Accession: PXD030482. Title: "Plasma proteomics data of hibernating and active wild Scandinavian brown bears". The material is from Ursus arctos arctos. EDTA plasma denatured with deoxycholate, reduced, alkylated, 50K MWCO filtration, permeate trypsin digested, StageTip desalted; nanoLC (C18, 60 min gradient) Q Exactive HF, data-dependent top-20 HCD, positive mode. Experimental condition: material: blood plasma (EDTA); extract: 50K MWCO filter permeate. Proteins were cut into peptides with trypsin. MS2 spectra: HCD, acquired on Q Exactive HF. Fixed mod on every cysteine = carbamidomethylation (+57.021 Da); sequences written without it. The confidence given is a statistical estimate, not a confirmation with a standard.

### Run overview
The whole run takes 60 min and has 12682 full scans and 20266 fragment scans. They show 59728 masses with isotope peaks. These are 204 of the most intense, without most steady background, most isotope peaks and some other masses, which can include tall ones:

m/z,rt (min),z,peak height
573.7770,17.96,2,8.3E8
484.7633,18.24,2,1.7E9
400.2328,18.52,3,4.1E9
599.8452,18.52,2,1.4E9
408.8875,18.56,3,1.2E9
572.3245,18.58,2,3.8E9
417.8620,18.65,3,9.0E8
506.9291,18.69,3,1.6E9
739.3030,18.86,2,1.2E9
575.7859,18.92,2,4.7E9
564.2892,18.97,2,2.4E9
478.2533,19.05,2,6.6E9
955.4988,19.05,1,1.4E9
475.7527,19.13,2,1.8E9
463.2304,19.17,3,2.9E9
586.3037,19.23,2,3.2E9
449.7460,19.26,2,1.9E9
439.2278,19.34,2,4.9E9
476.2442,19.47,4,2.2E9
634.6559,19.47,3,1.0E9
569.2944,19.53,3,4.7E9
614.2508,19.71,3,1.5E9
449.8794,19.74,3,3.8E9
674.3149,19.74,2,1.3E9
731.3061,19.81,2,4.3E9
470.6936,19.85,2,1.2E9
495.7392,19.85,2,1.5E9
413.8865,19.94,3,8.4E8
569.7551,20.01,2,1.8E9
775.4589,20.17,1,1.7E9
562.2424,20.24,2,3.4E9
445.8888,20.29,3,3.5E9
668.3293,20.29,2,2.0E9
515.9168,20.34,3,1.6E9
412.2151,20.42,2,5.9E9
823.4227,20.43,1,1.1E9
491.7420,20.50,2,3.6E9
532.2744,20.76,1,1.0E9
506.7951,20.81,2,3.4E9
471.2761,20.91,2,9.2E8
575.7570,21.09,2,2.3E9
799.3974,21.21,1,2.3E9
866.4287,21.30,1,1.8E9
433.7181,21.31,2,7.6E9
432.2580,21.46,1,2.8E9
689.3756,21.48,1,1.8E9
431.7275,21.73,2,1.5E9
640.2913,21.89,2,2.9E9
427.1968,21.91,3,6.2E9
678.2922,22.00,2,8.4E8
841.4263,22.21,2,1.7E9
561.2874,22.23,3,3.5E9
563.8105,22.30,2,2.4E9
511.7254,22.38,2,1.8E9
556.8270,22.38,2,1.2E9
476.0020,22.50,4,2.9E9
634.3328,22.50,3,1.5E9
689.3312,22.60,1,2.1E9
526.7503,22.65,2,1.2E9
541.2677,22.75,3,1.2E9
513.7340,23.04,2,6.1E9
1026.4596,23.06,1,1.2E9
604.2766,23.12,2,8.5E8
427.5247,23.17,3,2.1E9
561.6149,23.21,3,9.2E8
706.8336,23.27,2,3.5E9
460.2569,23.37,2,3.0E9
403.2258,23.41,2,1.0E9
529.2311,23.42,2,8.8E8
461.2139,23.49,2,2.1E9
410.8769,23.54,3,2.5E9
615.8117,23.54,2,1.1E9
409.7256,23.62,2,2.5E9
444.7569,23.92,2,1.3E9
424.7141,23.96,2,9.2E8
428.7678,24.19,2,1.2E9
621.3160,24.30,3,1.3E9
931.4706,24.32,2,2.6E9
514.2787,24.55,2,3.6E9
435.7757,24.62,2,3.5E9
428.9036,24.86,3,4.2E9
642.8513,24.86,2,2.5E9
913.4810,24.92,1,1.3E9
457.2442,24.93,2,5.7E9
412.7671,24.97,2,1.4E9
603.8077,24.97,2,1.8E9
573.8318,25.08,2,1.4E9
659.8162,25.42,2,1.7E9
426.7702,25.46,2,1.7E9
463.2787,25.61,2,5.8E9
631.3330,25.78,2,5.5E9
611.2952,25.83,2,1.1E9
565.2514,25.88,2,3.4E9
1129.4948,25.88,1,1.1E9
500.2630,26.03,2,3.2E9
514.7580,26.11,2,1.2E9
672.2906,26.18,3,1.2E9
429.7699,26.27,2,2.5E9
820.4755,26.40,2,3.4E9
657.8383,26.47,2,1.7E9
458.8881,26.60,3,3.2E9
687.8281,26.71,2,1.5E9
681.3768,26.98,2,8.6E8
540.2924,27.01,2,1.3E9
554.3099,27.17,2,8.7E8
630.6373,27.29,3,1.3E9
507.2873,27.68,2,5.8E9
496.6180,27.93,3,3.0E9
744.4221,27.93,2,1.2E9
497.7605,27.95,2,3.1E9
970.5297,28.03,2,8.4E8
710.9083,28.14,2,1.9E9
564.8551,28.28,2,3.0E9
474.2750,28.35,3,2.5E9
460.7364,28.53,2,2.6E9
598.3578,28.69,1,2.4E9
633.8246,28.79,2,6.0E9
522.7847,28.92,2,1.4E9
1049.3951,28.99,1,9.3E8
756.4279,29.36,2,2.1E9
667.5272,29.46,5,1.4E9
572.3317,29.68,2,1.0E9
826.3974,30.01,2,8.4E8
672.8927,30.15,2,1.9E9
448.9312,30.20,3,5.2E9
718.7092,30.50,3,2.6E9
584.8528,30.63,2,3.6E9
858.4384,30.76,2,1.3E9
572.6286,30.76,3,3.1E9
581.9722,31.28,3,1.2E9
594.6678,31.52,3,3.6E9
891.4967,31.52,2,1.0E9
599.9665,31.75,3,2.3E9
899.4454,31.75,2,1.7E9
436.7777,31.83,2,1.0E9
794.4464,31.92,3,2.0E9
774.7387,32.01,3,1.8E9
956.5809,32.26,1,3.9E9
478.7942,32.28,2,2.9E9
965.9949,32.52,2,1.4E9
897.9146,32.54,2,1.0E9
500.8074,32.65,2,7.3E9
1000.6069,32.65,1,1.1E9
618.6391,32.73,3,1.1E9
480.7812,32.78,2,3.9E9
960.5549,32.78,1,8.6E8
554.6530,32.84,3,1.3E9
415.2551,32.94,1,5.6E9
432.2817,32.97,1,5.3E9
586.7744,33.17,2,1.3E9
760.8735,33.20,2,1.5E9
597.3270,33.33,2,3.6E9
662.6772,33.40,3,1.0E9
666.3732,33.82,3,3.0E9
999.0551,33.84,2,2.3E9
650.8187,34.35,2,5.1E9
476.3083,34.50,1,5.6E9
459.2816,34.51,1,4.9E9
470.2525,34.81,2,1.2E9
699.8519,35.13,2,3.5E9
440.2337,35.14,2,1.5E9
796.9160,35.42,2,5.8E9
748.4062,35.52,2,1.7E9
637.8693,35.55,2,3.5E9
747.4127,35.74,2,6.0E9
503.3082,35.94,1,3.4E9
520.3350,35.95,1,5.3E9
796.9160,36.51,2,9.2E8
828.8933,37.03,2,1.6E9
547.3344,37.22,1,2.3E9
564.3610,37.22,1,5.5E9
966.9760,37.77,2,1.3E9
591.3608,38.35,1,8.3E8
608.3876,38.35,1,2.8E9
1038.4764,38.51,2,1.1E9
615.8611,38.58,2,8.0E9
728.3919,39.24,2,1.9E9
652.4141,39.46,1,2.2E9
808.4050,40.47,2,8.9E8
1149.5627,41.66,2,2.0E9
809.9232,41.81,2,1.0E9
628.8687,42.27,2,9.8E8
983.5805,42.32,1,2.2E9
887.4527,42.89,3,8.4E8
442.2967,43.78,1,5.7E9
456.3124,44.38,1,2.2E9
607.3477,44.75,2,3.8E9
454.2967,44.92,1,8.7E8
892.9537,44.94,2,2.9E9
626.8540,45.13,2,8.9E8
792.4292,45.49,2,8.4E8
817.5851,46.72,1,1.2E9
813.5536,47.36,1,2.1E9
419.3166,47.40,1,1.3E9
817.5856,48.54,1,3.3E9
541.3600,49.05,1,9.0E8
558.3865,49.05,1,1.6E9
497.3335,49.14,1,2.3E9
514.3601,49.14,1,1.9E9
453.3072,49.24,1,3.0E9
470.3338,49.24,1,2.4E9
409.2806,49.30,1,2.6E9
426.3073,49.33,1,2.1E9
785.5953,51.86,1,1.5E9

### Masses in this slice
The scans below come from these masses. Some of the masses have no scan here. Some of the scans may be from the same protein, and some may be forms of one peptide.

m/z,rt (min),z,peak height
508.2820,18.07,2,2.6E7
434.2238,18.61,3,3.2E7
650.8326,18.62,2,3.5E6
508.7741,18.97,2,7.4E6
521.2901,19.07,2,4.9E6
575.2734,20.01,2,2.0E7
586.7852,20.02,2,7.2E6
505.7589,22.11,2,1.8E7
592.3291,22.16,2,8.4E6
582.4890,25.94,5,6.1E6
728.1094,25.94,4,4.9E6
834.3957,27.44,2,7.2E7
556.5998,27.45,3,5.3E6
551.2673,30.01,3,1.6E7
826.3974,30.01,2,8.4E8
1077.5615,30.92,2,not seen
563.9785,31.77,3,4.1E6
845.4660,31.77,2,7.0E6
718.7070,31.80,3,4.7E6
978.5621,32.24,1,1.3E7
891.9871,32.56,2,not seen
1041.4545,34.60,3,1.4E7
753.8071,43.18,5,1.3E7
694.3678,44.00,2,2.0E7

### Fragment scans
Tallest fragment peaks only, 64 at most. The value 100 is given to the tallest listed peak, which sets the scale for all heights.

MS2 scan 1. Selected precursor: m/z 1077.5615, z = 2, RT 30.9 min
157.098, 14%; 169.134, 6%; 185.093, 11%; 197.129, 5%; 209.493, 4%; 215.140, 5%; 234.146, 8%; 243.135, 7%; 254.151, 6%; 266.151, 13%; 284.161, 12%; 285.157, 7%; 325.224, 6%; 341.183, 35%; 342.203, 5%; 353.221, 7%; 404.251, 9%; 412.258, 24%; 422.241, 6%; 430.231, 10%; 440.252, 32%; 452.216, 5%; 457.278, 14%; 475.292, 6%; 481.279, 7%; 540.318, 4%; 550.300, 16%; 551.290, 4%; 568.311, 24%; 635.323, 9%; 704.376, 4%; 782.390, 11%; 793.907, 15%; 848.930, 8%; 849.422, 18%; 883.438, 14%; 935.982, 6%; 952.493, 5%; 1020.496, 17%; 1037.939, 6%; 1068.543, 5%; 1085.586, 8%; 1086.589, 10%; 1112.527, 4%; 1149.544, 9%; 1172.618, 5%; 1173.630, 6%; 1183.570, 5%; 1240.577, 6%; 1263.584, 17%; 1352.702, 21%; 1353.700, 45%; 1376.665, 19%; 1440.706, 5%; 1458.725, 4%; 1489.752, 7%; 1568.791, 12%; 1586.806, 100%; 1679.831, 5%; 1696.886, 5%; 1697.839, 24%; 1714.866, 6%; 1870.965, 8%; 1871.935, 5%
Leading candidate: SPVGVQPILNEHTFCAGLSK
Estimated confidence: 99%
Identified fragments:
234.146	y2
404.251	y4
475.292	y5
635.323	y6
782.390	y7
883.438	y8
1020.496	y9
1149.544	y10
1263.584	y11
1376.665	y12
1489.752	y13
1586.806	y14
793.907	y14++
1714.866	y15
1870.965	y17
935.982	y17++
185.093	b2
284.161	b3
341.183	b4
440.252	b5
568.311	b6
1679.831	b15
457.278	y5-H2O
1568.791	y14-H2O
1697.839	y15-NH3
848.930	y15-H2O++
849.422	y15-NH3++
266.151	b3-H2O
422.241	b5-H2O
550.300	b6-H2O
551.290	b6-NH3
157.098	a2
412.258	a5
540.318	a6
169.134	internal-PV-CO
197.129	internal-PV
254.151	internal-PVG
285.157	internal-GVQ
353.221	internal-PVGV
481.279	internal-PVGVQ
704.376	internal-PILNEH

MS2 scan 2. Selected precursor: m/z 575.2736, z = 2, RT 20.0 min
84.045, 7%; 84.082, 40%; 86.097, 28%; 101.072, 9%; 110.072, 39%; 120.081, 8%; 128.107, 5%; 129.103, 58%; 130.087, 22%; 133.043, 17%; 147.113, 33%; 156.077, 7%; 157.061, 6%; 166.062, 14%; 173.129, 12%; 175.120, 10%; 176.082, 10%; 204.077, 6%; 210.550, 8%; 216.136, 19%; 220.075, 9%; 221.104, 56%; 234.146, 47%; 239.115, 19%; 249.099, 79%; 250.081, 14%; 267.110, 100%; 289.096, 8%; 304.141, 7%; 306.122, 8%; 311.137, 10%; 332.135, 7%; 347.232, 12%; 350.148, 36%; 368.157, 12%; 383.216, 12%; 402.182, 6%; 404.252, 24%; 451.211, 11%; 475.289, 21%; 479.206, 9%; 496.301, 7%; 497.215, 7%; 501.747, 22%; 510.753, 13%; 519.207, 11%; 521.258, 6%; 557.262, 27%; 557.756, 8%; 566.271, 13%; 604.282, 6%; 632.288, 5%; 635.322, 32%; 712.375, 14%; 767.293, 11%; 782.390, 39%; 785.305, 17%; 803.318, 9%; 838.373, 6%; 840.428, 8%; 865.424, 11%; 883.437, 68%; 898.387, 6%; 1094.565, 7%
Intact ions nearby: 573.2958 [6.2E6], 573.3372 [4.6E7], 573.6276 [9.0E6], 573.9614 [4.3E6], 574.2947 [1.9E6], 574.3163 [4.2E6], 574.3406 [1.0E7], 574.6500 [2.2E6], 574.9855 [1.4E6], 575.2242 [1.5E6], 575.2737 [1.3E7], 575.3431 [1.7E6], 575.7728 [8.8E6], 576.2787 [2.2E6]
Against scan 1, this peptide measures about 1004.58 Da lighter. Recurring here: that scan's y2, y4, y5, y6, y7 and y8.
Leading candidate: EHTFCAGLSK
Estimated confidence: 99%
Identified fragments:
147.113	y1
234.146	y2
347.232	y3
404.252	y4
475.289	y5
635.322	y6
782.390	y7
883.437	y8
510.753	y9++
267.110	b2
368.157	b3
803.318	b7
129.103	y1-H2O
130.087	y1-NH3
216.136	y2-H2O
865.424	y8-H2O
501.747	y9-H2O++
249.099	b2-H2O
350.148	b3-H2O
497.215	b4-H2O
785.305	b7-H2O
898.387	b8-H2O
239.115	a2
566.271	parent-H2O++
289.096	internal-CAG
402.182	internal-CAGL
84.045	E-H2O immonium
84.082	K-NH3 immonium
86.097	L/I immonium
110.072	H immonium
120.081	F immonium
133.043	C(cam) immonium

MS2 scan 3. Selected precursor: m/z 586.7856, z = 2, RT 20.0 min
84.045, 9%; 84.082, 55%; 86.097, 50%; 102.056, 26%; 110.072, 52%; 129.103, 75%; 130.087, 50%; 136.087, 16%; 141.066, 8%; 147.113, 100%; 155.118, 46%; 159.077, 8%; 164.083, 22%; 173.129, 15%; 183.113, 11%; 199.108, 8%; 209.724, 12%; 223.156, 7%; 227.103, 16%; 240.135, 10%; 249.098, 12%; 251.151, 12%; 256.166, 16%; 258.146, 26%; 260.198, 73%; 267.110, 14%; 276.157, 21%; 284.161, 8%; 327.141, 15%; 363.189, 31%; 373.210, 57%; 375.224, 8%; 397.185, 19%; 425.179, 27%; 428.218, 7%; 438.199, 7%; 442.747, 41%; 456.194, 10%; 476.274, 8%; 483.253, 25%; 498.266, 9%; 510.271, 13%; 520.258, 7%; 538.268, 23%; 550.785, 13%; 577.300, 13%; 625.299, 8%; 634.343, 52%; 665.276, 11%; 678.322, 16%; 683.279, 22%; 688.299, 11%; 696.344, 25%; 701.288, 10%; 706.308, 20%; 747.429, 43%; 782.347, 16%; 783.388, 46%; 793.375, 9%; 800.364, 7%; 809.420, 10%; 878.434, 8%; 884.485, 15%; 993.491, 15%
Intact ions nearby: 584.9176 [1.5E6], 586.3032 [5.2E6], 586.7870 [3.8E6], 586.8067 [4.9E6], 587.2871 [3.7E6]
Leading candidate: (+26)-HYEGSTVPEK
Estimated confidence: 85%
Identified fragments:
147.113	y1
276.157	y2
373.210	y3
164.083	b1
327.141	b2
456.194	b3
701.288	b6
800.364	b7
129.103	y1-H2O
130.087	y1-NH3
258.146	y2-H2O
683.279	b6-H2O
782.347	b7-H2O
136.087	a1
84.045	E-H2O immonium
84.082	K-NH3 immonium
102.056	E immonium
110.072	H immonium

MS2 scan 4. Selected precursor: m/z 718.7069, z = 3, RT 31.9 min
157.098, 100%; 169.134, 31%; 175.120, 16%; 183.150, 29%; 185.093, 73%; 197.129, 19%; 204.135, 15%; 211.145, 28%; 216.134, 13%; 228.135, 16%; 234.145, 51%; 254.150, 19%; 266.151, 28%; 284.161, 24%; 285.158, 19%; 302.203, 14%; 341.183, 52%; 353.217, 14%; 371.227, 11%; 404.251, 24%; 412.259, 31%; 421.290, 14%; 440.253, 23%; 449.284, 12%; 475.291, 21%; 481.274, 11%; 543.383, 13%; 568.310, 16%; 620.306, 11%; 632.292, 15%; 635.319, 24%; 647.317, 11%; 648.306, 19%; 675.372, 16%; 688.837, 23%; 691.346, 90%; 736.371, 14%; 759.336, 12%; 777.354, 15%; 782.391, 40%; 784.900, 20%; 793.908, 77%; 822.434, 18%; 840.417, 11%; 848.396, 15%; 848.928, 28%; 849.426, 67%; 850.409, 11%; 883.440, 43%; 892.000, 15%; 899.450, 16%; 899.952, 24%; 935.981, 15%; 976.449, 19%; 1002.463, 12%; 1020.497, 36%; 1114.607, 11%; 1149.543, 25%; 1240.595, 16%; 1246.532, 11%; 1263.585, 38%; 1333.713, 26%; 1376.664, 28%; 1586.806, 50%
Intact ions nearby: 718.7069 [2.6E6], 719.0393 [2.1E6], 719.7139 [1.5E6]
The same neutral mass as scan 1, in a different charge state. Recurring here: that scan's y8, y9, y10, y11, y12, y14, y14++ and y17++.
Leading candidate: SPVGVQPILNEHTFCAGLSK
Estimated confidence: 99%
Identified fragments:
234.145	y2
404.251	y4
475.291	y5
635.319	y6
782.391	y7
883.440	y8
1020.497	y9
1149.543	y10
1263.585	y11
632.292	y11++
1376.664	y12
688.837	y12++
1586.806	y14
793.908	y14++
935.981	y17++
185.093	b2
284.161	b3
341.183	b4
440.253	b5
568.310	b6
840.417	b15++
216.134	y2-H2O
736.371	y13-H2O++
784.900	y14-H2O++
848.928	y15-H2O++
849.426	y15-NH3++
266.151	b3-H2O
157.098	a2
412.259	a5
169.134	internal-PV-CO
183.150	internal-PI-CO
197.129	internal-PV
211.145	internal-PI
228.135	internal-VQ
254.150	internal-PVG
285.158	internal-GVQ
353.217	internal-PVGV

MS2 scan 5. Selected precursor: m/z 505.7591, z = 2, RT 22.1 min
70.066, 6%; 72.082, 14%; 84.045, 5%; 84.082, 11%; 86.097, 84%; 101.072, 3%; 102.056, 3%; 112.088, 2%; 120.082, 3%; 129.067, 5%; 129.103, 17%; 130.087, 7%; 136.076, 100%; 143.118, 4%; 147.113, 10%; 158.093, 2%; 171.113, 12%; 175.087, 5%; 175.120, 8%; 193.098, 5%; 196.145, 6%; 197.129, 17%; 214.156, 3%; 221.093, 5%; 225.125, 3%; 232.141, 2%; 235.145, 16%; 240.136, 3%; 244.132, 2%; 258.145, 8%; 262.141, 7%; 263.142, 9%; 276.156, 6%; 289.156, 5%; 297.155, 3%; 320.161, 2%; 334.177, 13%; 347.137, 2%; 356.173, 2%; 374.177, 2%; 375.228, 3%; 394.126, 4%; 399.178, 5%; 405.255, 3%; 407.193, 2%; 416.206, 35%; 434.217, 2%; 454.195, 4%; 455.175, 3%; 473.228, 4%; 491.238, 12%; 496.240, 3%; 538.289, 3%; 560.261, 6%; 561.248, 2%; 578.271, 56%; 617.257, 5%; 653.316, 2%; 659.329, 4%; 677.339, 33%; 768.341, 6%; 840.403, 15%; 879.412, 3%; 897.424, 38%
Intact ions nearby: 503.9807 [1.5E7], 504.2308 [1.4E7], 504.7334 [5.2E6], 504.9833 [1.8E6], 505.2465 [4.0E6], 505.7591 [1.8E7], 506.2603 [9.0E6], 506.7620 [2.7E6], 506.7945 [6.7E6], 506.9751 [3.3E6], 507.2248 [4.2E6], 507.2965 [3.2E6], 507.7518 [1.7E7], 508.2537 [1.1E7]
Leading candidate: IGYVSGW(ox)GR
Estimated confidence: 90%
Identified fragments:
175.120	y1
232.141	y2
434.217	y3
491.238	y4
578.271	y5
677.339	y6
840.403	y7
897.424	y8
171.113	b2
334.177	b3
158.093	y1-NH3
416.206	y3-H2O
473.228	y4-H2O
560.261	y5-H2O
561.248	y5-NH3
659.329	y6-H2O
879.412	y8-H2O
143.118	a2
193.098	internal-GY-CO
221.093	internal-GY
235.145	internal-YV-CO
244.132	internal-VSG
263.142	internal-YV
320.161	internal-GYV
347.137	internal-SGW(ox)
407.193	internal-GYVS
72.082	V immonium
86.097	L/I immonium
112.088	R-NH3 immonium
136.076	Y immonium

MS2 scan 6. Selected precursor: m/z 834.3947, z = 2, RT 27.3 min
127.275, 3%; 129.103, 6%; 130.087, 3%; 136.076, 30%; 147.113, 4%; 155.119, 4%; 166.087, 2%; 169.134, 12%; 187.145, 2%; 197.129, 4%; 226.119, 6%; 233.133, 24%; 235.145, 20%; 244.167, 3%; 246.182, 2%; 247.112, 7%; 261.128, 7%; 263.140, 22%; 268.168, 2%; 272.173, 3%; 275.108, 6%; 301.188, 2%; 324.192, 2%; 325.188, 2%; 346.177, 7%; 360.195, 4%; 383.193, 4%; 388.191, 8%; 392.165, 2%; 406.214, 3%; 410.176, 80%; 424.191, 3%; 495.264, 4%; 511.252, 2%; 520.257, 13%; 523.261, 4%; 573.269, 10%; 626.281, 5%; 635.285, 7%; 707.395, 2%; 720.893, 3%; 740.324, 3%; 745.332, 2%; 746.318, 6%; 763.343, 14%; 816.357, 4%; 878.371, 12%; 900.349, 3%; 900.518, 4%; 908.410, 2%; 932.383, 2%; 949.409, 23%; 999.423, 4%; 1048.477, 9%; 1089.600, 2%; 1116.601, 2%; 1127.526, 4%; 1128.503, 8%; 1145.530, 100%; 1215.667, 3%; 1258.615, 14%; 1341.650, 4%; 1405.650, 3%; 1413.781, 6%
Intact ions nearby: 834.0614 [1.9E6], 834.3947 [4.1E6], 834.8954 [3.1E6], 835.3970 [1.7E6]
Leading candidate: YVM(ox)LPVADQDNCVK
Estimated confidence: 99%
Identified fragments:
147.113	y1
246.182	y2
406.214	y3
520.257	y4
635.285	y5
763.343	y6
878.371	y7
949.409	y8
1048.477	y9
1145.530	y10
573.269	y10++
1258.615	y11
1405.650	y12
263.140	b2
410.176	b3
523.261	b4
129.103	y1-H2O
130.087	y1-NH3
745.332	y6-H2O
746.318	y6-NH3
932.383	y8-NH3
1127.526	y10-H2O
1128.503	y10-NH3
1341.650	y12-CH4SO
346.177	b3-CH4SO
392.165	b3-H2O
235.145	a2
495.264	a4
169.134	internal-PV-CO
197.129	internal-PV
233.133	internal-M(ox)L-CO
247.112	internal-VM(ox)
261.128	internal-M(ox)L
268.168	internal-PVA
360.195	internal-VM(ox)L
383.193	internal-PVAD
511.252	internal-PVADQ
626.281	internal-PVADQD
136.076	Y immonium

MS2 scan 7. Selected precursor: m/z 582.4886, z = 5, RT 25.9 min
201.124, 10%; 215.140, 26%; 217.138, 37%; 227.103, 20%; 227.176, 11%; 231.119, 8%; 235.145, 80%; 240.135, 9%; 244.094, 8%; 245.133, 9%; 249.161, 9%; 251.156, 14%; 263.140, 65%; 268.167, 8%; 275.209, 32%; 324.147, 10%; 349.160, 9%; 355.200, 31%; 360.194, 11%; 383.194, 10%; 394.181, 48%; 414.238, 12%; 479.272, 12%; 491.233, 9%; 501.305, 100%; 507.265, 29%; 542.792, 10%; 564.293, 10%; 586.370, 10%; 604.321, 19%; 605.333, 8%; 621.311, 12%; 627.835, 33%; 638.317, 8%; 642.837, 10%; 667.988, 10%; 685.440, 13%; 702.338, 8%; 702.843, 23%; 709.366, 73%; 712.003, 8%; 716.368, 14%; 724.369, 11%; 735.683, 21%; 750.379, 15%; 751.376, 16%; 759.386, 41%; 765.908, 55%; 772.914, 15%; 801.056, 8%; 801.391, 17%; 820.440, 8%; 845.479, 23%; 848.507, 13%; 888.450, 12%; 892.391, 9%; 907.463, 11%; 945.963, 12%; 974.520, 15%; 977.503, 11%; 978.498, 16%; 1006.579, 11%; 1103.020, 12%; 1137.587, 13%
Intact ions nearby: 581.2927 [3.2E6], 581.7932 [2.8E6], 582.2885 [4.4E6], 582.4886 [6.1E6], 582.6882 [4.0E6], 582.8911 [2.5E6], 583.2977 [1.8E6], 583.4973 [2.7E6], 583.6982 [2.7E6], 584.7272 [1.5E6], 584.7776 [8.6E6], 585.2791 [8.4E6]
Leading candidate: YVMLPVADQDNCVKHYEGSTVPEKK at M+1
Estimated confidence: 99%
Identified fragments:
275.209	y2
501.305	y4
251.156	y4++
845.479	y8
974.520	y9
1137.587	y10
888.450	y15++
945.963	y16++
712.003	y18+++
1103.020	y19++
735.683	y19+++
801.056	y21+++
263.140	b2
394.181	b3
507.265	b4
604.321	b5
414.238	y8-H2O++
235.145	a2
479.272	a4
201.124	internal-TV
217.138	internal-ML-CO
227.103	internal-PE
231.119	internal-VM
244.094	internal-DQ
245.133	internal-ML
268.167	internal-PVA
355.200	internal-PEK
383.194	internal-PVAD
801.391	y21+++ iso1

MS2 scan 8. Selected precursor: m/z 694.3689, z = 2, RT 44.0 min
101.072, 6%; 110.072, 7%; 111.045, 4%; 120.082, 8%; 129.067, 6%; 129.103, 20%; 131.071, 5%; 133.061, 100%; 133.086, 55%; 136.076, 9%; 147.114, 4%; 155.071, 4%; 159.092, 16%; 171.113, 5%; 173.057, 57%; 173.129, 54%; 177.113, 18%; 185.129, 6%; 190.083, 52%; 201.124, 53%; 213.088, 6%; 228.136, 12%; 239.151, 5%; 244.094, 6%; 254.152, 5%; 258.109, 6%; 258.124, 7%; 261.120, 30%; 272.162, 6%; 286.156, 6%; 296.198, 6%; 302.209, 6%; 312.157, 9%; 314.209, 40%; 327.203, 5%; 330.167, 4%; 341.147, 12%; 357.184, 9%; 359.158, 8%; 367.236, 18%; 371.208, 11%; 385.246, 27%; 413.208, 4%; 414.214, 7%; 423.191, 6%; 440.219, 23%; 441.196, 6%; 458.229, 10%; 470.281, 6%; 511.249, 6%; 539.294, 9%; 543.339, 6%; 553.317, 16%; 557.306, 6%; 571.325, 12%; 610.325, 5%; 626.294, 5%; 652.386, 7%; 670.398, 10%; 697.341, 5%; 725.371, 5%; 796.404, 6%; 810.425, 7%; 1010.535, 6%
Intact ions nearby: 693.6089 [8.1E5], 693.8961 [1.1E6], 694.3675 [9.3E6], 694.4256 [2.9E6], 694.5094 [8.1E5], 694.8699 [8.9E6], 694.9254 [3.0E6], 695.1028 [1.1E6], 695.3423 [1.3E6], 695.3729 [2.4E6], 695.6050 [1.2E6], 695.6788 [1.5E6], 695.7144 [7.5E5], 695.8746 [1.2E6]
Leading candidate: SILAWVQETVAGN
Estimated confidence: 99%
Identified fragments:
133.061	y1
190.083	y2
261.120	y3
201.124	b2
314.209	b3
385.246	b4
571.325	b5
670.398	b6
173.057	y2-NH3
244.094	y3-NH3
296.198	b3-H2O
367.236	b4-H2O
553.317	b5-H2O
652.386	b6-H2O
1010.535	b9-H2O
173.129	a2
129.067	internal-AG
171.113	internal-VA
185.129	internal-LA
228.136	internal-VQ
254.152	internal-TVA-H2O
258.109	internal-QE
258.124	internal-AW
272.162	internal-TVA
286.156	internal-WV
312.157	internal-ETV-H2O
330.167	internal-ETV
341.147	internal-QET-H2O
359.158	internal-QET
371.208	internal-LAW
414.214	internal-WVQ
458.229	internal-VQET
470.281	internal-LAWV
101.072	Q immonium
159.092	W immonium

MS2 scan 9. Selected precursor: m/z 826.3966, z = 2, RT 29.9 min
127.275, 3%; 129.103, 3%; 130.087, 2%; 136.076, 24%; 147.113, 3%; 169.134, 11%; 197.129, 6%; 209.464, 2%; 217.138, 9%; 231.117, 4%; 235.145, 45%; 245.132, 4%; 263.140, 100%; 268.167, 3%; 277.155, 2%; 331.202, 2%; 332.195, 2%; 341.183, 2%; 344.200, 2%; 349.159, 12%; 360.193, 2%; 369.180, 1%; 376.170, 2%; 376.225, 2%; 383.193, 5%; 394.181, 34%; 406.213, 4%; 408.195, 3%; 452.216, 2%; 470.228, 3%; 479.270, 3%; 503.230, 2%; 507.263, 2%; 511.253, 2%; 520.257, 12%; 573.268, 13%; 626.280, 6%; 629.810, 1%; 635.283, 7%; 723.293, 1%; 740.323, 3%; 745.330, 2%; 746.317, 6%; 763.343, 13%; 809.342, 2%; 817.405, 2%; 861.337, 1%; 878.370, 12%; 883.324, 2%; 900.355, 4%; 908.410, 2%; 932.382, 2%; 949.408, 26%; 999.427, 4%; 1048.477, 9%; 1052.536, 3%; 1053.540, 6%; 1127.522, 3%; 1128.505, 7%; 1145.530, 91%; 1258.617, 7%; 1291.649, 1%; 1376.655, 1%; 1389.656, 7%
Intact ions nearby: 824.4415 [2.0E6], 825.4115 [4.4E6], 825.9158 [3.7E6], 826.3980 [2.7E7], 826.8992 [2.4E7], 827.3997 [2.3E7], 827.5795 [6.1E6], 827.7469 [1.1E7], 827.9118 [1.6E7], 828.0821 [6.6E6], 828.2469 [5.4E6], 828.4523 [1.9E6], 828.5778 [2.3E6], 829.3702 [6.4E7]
Relative to scan 6, the neutral mass is about 16.00 Da lighter. The peaks in common include scan 6's y5, y6, y7, y8, y9, y10, y10++ and y11. Shifted by that mass: scan 6's b3 to 394.181, b4 to 507.263, y12 to 1389.656.
Leading candidate: YVMLPVADQDNCVK
Estimated confidence: 99%
Identified fragments:
147.113	y1
406.213	y3
520.257	y4
635.283	y5
763.343	y6
878.370	y7
949.408	y8
1048.477	y9
1145.530	y10
573.268	y10++
1258.617	y11
629.810	y11++
1389.656	y12
263.140	b2
394.181	b3
507.263	b4
129.103	y1-H2O
130.087	y1-NH3
503.230	y4-NH3
745.330	y6-H2O
746.317	y6-NH3
861.337	y7-NH3
932.382	y8-NH3
1127.522	y10-H2O
1128.505	y10-NH3
245.132	b2-H2O
376.170	b3-H2O
235.145	a2
479.270	a4
169.134	internal-PV-CO
197.129	internal-PV
231.117	internal-VM
268.167	internal-PVA
344.200	internal-VML
383.193	internal-PVAD
511.253	internal-PVADQ
626.280	internal-PVADQD
136.076	Y immonium

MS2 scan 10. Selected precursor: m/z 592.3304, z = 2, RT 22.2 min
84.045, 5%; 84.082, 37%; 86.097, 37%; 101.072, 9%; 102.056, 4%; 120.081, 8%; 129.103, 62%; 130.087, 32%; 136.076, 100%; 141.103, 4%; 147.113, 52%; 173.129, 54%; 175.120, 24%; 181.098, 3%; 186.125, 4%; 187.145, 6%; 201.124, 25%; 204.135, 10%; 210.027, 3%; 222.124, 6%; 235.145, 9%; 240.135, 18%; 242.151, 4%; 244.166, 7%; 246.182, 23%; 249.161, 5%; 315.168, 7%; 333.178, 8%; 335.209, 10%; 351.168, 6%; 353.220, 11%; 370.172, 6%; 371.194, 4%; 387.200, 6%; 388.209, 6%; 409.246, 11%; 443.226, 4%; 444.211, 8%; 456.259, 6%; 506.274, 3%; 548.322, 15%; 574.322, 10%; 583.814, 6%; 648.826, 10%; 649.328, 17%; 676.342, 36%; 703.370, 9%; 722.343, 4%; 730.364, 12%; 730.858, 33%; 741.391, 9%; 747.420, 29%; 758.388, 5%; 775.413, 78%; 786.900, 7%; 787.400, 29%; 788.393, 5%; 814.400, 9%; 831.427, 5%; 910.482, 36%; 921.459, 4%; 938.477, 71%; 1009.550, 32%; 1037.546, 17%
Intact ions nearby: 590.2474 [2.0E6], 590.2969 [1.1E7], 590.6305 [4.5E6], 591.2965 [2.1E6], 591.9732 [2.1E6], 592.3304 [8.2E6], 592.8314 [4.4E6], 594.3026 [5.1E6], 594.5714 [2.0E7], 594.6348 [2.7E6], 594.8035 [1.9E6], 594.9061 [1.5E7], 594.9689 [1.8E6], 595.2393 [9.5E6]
Leading candidate: RVAEYGVYVK
Estimated confidence: 99%
Identified fragments:
147.113	y1
246.182	y2
409.246	y3
456.259	b4
676.342	b6
775.413	b7
388.209	b7++
938.477	b8
1037.546	b9
129.103	y1-H2O
130.087	y1-NH3
758.388	b7-NH3
921.459	b8-NH3
747.420	a7
910.482	a8
1009.550	a9
583.814	parent-NH3++
84.045	E-H2O immonium
84.082	K-NH3 immonium
102.056	E immonium
136.076	Y immonium

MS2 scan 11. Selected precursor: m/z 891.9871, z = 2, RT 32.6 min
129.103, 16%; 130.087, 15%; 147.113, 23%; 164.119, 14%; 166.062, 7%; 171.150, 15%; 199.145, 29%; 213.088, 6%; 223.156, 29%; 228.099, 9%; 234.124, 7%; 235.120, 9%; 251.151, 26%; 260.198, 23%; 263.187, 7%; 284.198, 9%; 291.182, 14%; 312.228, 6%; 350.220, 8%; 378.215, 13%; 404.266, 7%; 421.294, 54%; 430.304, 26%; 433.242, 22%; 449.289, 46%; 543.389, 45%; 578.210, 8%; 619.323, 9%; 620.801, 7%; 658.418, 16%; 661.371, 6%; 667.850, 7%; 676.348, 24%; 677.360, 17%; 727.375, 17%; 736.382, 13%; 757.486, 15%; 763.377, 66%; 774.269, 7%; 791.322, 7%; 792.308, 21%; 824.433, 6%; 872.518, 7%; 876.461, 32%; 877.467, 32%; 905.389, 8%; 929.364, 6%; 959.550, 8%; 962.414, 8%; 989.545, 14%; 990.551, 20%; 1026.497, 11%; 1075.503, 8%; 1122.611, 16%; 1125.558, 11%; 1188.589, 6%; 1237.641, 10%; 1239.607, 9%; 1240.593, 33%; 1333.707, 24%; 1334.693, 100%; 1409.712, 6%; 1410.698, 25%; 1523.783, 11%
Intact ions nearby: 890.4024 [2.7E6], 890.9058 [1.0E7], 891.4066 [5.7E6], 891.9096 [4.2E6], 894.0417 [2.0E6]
Leading candidate: VVLHPDYSN(deam)VDIGLIK
Estimated confidence: 99%
Identified fragments:
147.113	y1
260.198	y2
430.304	y4
543.389	y5
658.418	y6
757.486	y7
872.518	y8
959.550	y9
1122.611	y10
1237.641	y11
619.323	y11++
1334.693	y12
667.850	y12++
736.382	y13++
199.145	b2
312.228	b3
449.289	b4
661.371	b6
824.433	b7
1026.497	b9
1125.558	b10
1240.593	b11
620.801	b11++
1410.698	b13
1523.783	b14
129.103	y1-H2O
130.087	y1-NH3
727.375	y13-H2O++
171.150	a2
421.294	a4
213.088	internal-PD
223.156	internal-LH-CO
235.120	internal-HP
251.151	internal-LH
284.198	internal-IGL
350.220	internal-VLH
578.210	internal-PDYSN(deam)

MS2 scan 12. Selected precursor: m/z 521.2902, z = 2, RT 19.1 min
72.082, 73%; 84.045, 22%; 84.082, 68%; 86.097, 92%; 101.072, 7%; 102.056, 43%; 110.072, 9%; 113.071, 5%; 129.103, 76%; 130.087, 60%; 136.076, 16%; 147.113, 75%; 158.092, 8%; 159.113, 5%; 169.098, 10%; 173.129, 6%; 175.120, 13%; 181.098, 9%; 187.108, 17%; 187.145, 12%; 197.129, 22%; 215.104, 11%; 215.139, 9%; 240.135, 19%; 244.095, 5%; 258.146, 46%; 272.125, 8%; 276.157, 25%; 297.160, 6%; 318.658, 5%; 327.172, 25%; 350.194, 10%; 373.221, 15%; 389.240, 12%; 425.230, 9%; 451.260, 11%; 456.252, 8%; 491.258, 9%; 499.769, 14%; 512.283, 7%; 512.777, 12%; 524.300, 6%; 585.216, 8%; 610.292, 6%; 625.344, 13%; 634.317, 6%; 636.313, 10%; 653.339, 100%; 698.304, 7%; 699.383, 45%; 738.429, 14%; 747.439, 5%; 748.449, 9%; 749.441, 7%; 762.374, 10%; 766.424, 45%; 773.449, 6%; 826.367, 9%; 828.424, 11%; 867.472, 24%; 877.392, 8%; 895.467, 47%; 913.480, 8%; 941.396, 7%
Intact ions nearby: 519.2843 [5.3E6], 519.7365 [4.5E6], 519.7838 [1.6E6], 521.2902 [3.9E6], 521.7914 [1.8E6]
Leading candidate: (+26)-NQRVEIEK
Estimated confidence: 85%
Identified fragments:
147.113	y1
276.157	y2
389.240	y3
773.449	y6
451.260	y7++
425.230	b3
524.300	b4
653.339	b5
327.172	b5++
766.424	b6
895.467	b7
129.103	y1-H2O
130.087	y1-NH3
258.146	y2-H2O
636.313	b5-NH3
318.658	b5-NH3++
113.071	a1
625.344	a5
738.429	a6
867.472	a7
512.283	parent-H2O++
512.777	parent-NH3++
72.082	V immonium
84.045	E-H2O immonium
84.082	K-NH3 immonium
86.097	L/I immonium
101.072	Q immonium
102.056	E immonium

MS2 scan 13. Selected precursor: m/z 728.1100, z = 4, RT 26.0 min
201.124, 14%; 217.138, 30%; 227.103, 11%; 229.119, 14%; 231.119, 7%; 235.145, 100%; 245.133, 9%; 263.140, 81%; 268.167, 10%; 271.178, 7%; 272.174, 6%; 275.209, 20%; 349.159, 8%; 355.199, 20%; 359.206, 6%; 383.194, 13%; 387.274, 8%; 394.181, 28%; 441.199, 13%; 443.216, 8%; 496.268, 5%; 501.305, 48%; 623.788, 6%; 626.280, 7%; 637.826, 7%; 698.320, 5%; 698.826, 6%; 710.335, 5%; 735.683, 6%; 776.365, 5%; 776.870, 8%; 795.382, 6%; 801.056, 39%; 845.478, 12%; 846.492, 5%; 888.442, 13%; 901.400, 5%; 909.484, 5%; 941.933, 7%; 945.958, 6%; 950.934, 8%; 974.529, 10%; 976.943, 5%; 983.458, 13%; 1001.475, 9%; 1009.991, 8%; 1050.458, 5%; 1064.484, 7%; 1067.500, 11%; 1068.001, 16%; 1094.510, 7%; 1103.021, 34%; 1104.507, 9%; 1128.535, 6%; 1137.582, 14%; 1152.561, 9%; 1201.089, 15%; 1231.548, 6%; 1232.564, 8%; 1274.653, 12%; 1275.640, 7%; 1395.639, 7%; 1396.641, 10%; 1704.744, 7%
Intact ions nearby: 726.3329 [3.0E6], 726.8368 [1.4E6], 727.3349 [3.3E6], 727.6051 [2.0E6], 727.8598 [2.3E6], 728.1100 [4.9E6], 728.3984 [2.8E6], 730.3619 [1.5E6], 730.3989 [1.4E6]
Leading candidate: YVMLPVADQDNCVKHYEGSTVPEKK at M+2
Estimated confidence: 99%
Identified fragments:
275.209	y2
501.305	y4
845.478	y8
1137.582	y10
1274.653	y11
637.826	y11++
888.442	y15++
945.958	y16++
1009.991	y17++
1067.500	y18++
1103.021	y19++
735.683	y19+++
1152.561	y20++
1201.089	y21++
801.056	y21+++
263.140	b2
394.181	b3
1001.475	y17-NH3++
1094.510	y19-NH3++
245.133	b2-H2O
235.145	a2
201.124	internal-TV
227.103	internal-PE
231.119	internal-VM
268.167	internal-PVA
355.199	internal-PEK
383.194	internal-PVAD
626.280	internal-PVADQD
1068.001	y18++ iso1

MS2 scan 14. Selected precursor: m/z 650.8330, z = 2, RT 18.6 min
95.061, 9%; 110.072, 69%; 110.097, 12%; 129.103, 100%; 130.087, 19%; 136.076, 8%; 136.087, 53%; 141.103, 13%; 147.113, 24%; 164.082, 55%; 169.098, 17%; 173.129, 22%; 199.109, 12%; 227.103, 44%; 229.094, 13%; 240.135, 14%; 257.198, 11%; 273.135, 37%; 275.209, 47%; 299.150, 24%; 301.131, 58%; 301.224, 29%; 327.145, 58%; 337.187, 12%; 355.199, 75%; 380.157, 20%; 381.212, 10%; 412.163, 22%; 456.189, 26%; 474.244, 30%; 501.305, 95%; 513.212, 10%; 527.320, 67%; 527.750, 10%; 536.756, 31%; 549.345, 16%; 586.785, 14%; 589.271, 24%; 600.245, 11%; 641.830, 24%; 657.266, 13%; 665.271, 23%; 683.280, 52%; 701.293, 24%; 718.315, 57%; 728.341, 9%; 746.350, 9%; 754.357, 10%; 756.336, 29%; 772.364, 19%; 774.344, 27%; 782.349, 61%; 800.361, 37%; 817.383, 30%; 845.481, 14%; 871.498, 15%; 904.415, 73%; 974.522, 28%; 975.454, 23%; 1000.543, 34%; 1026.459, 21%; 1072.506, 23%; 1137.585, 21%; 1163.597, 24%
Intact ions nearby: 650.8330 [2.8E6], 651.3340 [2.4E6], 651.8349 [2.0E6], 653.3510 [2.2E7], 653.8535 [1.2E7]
Relative to scan 3, the neutral mass is about 128.09 Da heavier. Shared peaks include scan 3's b1, b2, b3, b6, b7 and y1. Shifted by that mass: scan 3's y3 to 501.305 (y4 here).
Leading candidate: (+26)-HYEGSTVPEKK
Estimated confidence: 85%
Identified fragments:
147.113	y1
275.209	y2
501.305	y4
845.481	y8
974.522	y9
1137.585	y10
164.082	b1
327.145	b2
456.189	b3
513.212	b4
600.245	b5
701.293	b6
800.361	b7
1026.459	b9
129.103	y1-H2O
130.087	y1-NH3
257.198	y2-H2O
683.280	b6-H2O
782.349	b7-H2O
136.087	a1
299.150	a2
772.364	a7
641.830	parent-H2O++
199.109	internal-PE-CO
227.103	internal-PE
337.187	internal-PEK-H2O
355.199	internal-PEK
110.072	H immonium
136.076	Y immonium

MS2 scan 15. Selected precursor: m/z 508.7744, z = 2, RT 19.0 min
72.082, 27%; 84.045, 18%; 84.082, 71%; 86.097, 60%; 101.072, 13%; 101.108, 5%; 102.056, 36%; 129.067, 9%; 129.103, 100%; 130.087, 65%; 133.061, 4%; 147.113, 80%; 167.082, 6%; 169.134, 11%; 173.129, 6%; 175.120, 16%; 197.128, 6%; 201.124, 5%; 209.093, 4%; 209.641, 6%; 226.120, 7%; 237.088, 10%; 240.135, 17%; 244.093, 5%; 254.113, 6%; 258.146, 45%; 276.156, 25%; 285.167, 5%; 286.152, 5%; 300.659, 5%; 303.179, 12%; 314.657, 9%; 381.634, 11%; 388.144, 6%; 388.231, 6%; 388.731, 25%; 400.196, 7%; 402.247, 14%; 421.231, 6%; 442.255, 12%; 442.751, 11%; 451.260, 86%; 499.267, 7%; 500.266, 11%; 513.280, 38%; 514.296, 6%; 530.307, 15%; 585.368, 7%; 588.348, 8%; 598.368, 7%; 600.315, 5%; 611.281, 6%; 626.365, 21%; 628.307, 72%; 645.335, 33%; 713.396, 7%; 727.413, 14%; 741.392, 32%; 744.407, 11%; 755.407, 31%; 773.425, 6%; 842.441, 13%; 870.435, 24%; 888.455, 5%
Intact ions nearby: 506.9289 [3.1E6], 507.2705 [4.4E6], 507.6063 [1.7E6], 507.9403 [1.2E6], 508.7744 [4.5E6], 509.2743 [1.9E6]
Compared with scan 12, this peptide measures about 25.03 Da lighter. Shared peaks include that scan's y1, y2 and y7++. Moved by the same mass, divided by the ion's charge: scan 12's b3 to 400.196, b4 to 499.267, b5 to 628.307, b5++ to 314.657, b6 to 741.392.
Leading candidate: N(deam)QRVEIEK
Estimated confidence: 98%
Identified fragments:
147.113	y1
276.156	y2
451.260	y7++
244.093	b2
400.196	b3
499.267	b4
628.307	b5
314.657	b5++
741.392	b6
870.435	b7
129.103	y1-H2O
130.087	y1-NH3
258.146	y2-H2O
442.255	y7-H2O++
442.751	y7-NH3++
611.281	b5-NH3
600.315	a5
713.396	a6
842.441	a7
500.266	parent-NH3++
285.167	internal-QR
513.280	internal-QRVE
72.082	V immonium
84.045	E-H2O immonium
84.082	K-NH3 immonium
86.097	L/I immonium
101.072	Q immonium
101.108	K immonium
102.056	E immonium

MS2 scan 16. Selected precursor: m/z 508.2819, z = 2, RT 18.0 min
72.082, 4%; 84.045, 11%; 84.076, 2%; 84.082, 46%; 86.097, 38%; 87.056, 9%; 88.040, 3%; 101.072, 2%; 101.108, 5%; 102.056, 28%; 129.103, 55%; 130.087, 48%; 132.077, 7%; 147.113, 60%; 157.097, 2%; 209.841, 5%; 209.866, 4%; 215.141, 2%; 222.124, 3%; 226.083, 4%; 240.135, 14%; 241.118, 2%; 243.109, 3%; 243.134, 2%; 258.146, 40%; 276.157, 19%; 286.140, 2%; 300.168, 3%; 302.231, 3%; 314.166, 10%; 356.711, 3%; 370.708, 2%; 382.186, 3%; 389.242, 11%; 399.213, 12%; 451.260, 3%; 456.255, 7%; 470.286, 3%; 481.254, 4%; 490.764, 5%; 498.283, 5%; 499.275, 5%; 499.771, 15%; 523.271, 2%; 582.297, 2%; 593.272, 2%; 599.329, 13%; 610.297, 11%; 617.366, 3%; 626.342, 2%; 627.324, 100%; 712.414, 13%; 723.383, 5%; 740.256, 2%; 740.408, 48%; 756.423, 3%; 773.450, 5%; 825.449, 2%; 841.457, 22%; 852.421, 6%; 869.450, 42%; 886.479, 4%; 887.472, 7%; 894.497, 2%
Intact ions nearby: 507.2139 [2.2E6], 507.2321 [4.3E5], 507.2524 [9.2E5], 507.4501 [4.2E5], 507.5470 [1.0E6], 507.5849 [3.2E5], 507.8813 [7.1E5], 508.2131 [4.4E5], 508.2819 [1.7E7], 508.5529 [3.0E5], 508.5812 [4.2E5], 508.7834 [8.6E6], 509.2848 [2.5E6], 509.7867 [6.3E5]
Compared with scan 15, the neutral mass is about 0.99 Da lighter. Shared peaks include scan 15's y1, y2 and y7++. Moved by the same mass, divided by the ion's charge: scan 15's b2 to 243.109, b3 to 399.213, b4 to 498.283, b5 to 627.324, b5++ to 314.166.
Leading candidate: NQRVEIEK
Estimated confidence: 99%
Identified fragments:
147.113	y1
276.157	y2
389.242	y3
773.450	y6
451.260	y7++
243.109	b2
399.213	b3
498.283	b4
627.324	b5
314.166	b5++
740.408	b6
370.708	b6++
869.450	b7
129.103	y1-H2O
130.087	y1-NH3
258.146	y2-H2O
756.423	y6-NH3
226.083	b2-NH3
382.186	b3-NH3
481.254	b4-NH3
610.297	b5-NH3
723.383	b6-NH3
852.421	b7-NH3
87.056	a1
470.286	a4
599.329	a5
712.414	a6
841.457	a7
499.275	parent-H2O++
499.771	parent-NH3++
215.141	internal-EI-CO
243.134	internal-EI
72.082	V immonium
84.045	E-H2O immonium
84.082	K-NH3 immonium
86.097	L/I immonium
101.072	Q immonium
101.108	K immonium
102.056	E immonium

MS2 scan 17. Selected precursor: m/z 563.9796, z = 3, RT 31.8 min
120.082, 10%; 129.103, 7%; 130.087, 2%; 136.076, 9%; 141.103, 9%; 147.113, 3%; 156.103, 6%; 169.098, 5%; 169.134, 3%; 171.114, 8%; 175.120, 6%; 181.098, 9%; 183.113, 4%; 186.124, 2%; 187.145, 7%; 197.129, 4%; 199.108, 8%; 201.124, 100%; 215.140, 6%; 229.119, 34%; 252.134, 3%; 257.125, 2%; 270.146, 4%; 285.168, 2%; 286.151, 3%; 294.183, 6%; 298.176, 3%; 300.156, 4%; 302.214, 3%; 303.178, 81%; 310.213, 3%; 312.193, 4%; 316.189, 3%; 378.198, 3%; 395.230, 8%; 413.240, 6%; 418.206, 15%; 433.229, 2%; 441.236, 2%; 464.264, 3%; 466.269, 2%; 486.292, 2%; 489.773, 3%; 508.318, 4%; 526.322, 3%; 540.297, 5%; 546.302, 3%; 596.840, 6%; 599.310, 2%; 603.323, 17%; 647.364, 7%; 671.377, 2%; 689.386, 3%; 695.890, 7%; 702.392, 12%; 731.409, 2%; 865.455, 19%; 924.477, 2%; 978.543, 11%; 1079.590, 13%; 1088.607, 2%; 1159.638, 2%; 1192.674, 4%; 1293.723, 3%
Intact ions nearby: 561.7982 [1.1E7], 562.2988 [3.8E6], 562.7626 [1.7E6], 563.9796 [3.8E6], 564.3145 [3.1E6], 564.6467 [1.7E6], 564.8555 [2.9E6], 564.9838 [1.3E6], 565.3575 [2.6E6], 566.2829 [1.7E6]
Leading candidate: DIAPTLTLYVGKN(deam)QR
Estimated confidence: 99%
Identified fragments:
175.120	y1
303.178	y2
418.206	y3
546.302	y4
603.323	y5
702.392	y6
865.455	y7
433.229	y7++
978.543	y8
489.773	y8++
1079.590	y9
540.297	y9++
1192.674	y10
596.840	y10++
1293.723	y11
647.364	y11++
695.890	y12++
464.264	y12+++
731.409	y13++
229.119	b2
300.156	b3
285.168	y2-H2O
286.151	y2-NH3
201.124	a2
141.103	internal-AP-CO
169.098	internal-AP
171.114	internal-PT-CO
181.098	internal-PT-H2O
186.124	internal-GK
187.145	internal-TL-CO
197.129	internal-TL-H2O
199.108	internal-PT
215.140	internal-TL
252.134	internal-APT-H2O
270.146	internal-APT
294.183	internal-PTL-H2O
298.176	internal-TLT-H2O
312.193	internal-PTL
316.189	internal-TLT
413.240	internal-PTLT
526.322	internal-PTLTL
689.386	internal-PTLTLY
136.076	Y immonium

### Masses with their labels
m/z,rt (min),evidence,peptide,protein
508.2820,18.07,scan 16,NQRVEIEK,Haptoglobin (A0A452S2W8)
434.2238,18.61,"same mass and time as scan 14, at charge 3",(+26)-HYEGSTVPEKK,Haptoglobin (A0A452S2W8)
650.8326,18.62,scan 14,(+26)-HYEGSTVPEKK,Haptoglobin (A0A452S2W8)
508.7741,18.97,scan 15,N(deam)QRVEIEK,Haptoglobin (A0A452S2W8)
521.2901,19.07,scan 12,(+26)-NQRVEIEK,Haptoglobin (A0A452S2W8)
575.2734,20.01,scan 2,EHTFCAGLSK,Haptoglobin (A0A452S2W8)
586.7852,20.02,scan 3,(+26)-HYEGSTVPEK,Haptoglobin (A0A452S2W8)
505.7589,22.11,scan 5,IGYVSGW(ox)GR,Haptoglobin (A0A452S2W8)
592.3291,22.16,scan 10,RVAEYGVYVK,Haptoglobin (A0A452S2W8)
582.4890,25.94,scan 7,YVMLPVADQDNCVKHYEGSTVPEKK at M+1,Haptoglobin (A0A452S2W8)
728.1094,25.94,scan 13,YVMLPVADQDNCVKHYEGSTVPEKK at M+2,Haptoglobin (A0A452S2W8)
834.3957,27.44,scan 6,YVM(ox)LPVADQDNCVK,Haptoglobin (A0A452S2W8)
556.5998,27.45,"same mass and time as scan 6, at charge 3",YVM(ox)LPVADQDNCVK,Haptoglobin (A0A452S2W8)
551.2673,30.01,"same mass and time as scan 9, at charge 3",YVMLPVADQDNCVK,Haptoglobin (A0A452S2W8)
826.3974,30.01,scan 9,YVMLPVADQDNCVK,Haptoglobin (A0A452S2W8)
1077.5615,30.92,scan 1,SPVGVQPILNEHTFCAGLSK,Haptoglobin (A0A452S2W8)
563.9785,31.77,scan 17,DIAPTLTLYVGKN(deam)QR,Haptoglobin (A0A452S2W8)
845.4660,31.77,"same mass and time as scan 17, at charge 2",DIAPTLTLYVGKN(deam)QR,Haptoglobin (A0A452S2W8)
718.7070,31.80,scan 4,SPVGVQPILNEHTFCAGLSK,Haptoglobin (A0A452S2W8)
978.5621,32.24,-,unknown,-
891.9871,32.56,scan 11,VVLHPDYSN(deam)VDIGLIK,Haptoglobin (A0A452S2W8)
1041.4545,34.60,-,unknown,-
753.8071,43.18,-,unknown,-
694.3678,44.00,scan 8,SILAWVQETVAGN,Haptoglobin (A0A452S2W8)

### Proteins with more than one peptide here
- Scans 1, 2, 3, 4, 5, 6, 7, 8, 9, 10, 11, 12, 13, 14, 15, 16 and 17: 12 peptides of Haptoglobin (A0A452S2W8, Ursus americanus). These scans cover residues 156-191, 218-226, 238-262, 266-285, 322-331 and 334-346 of its 346 residues.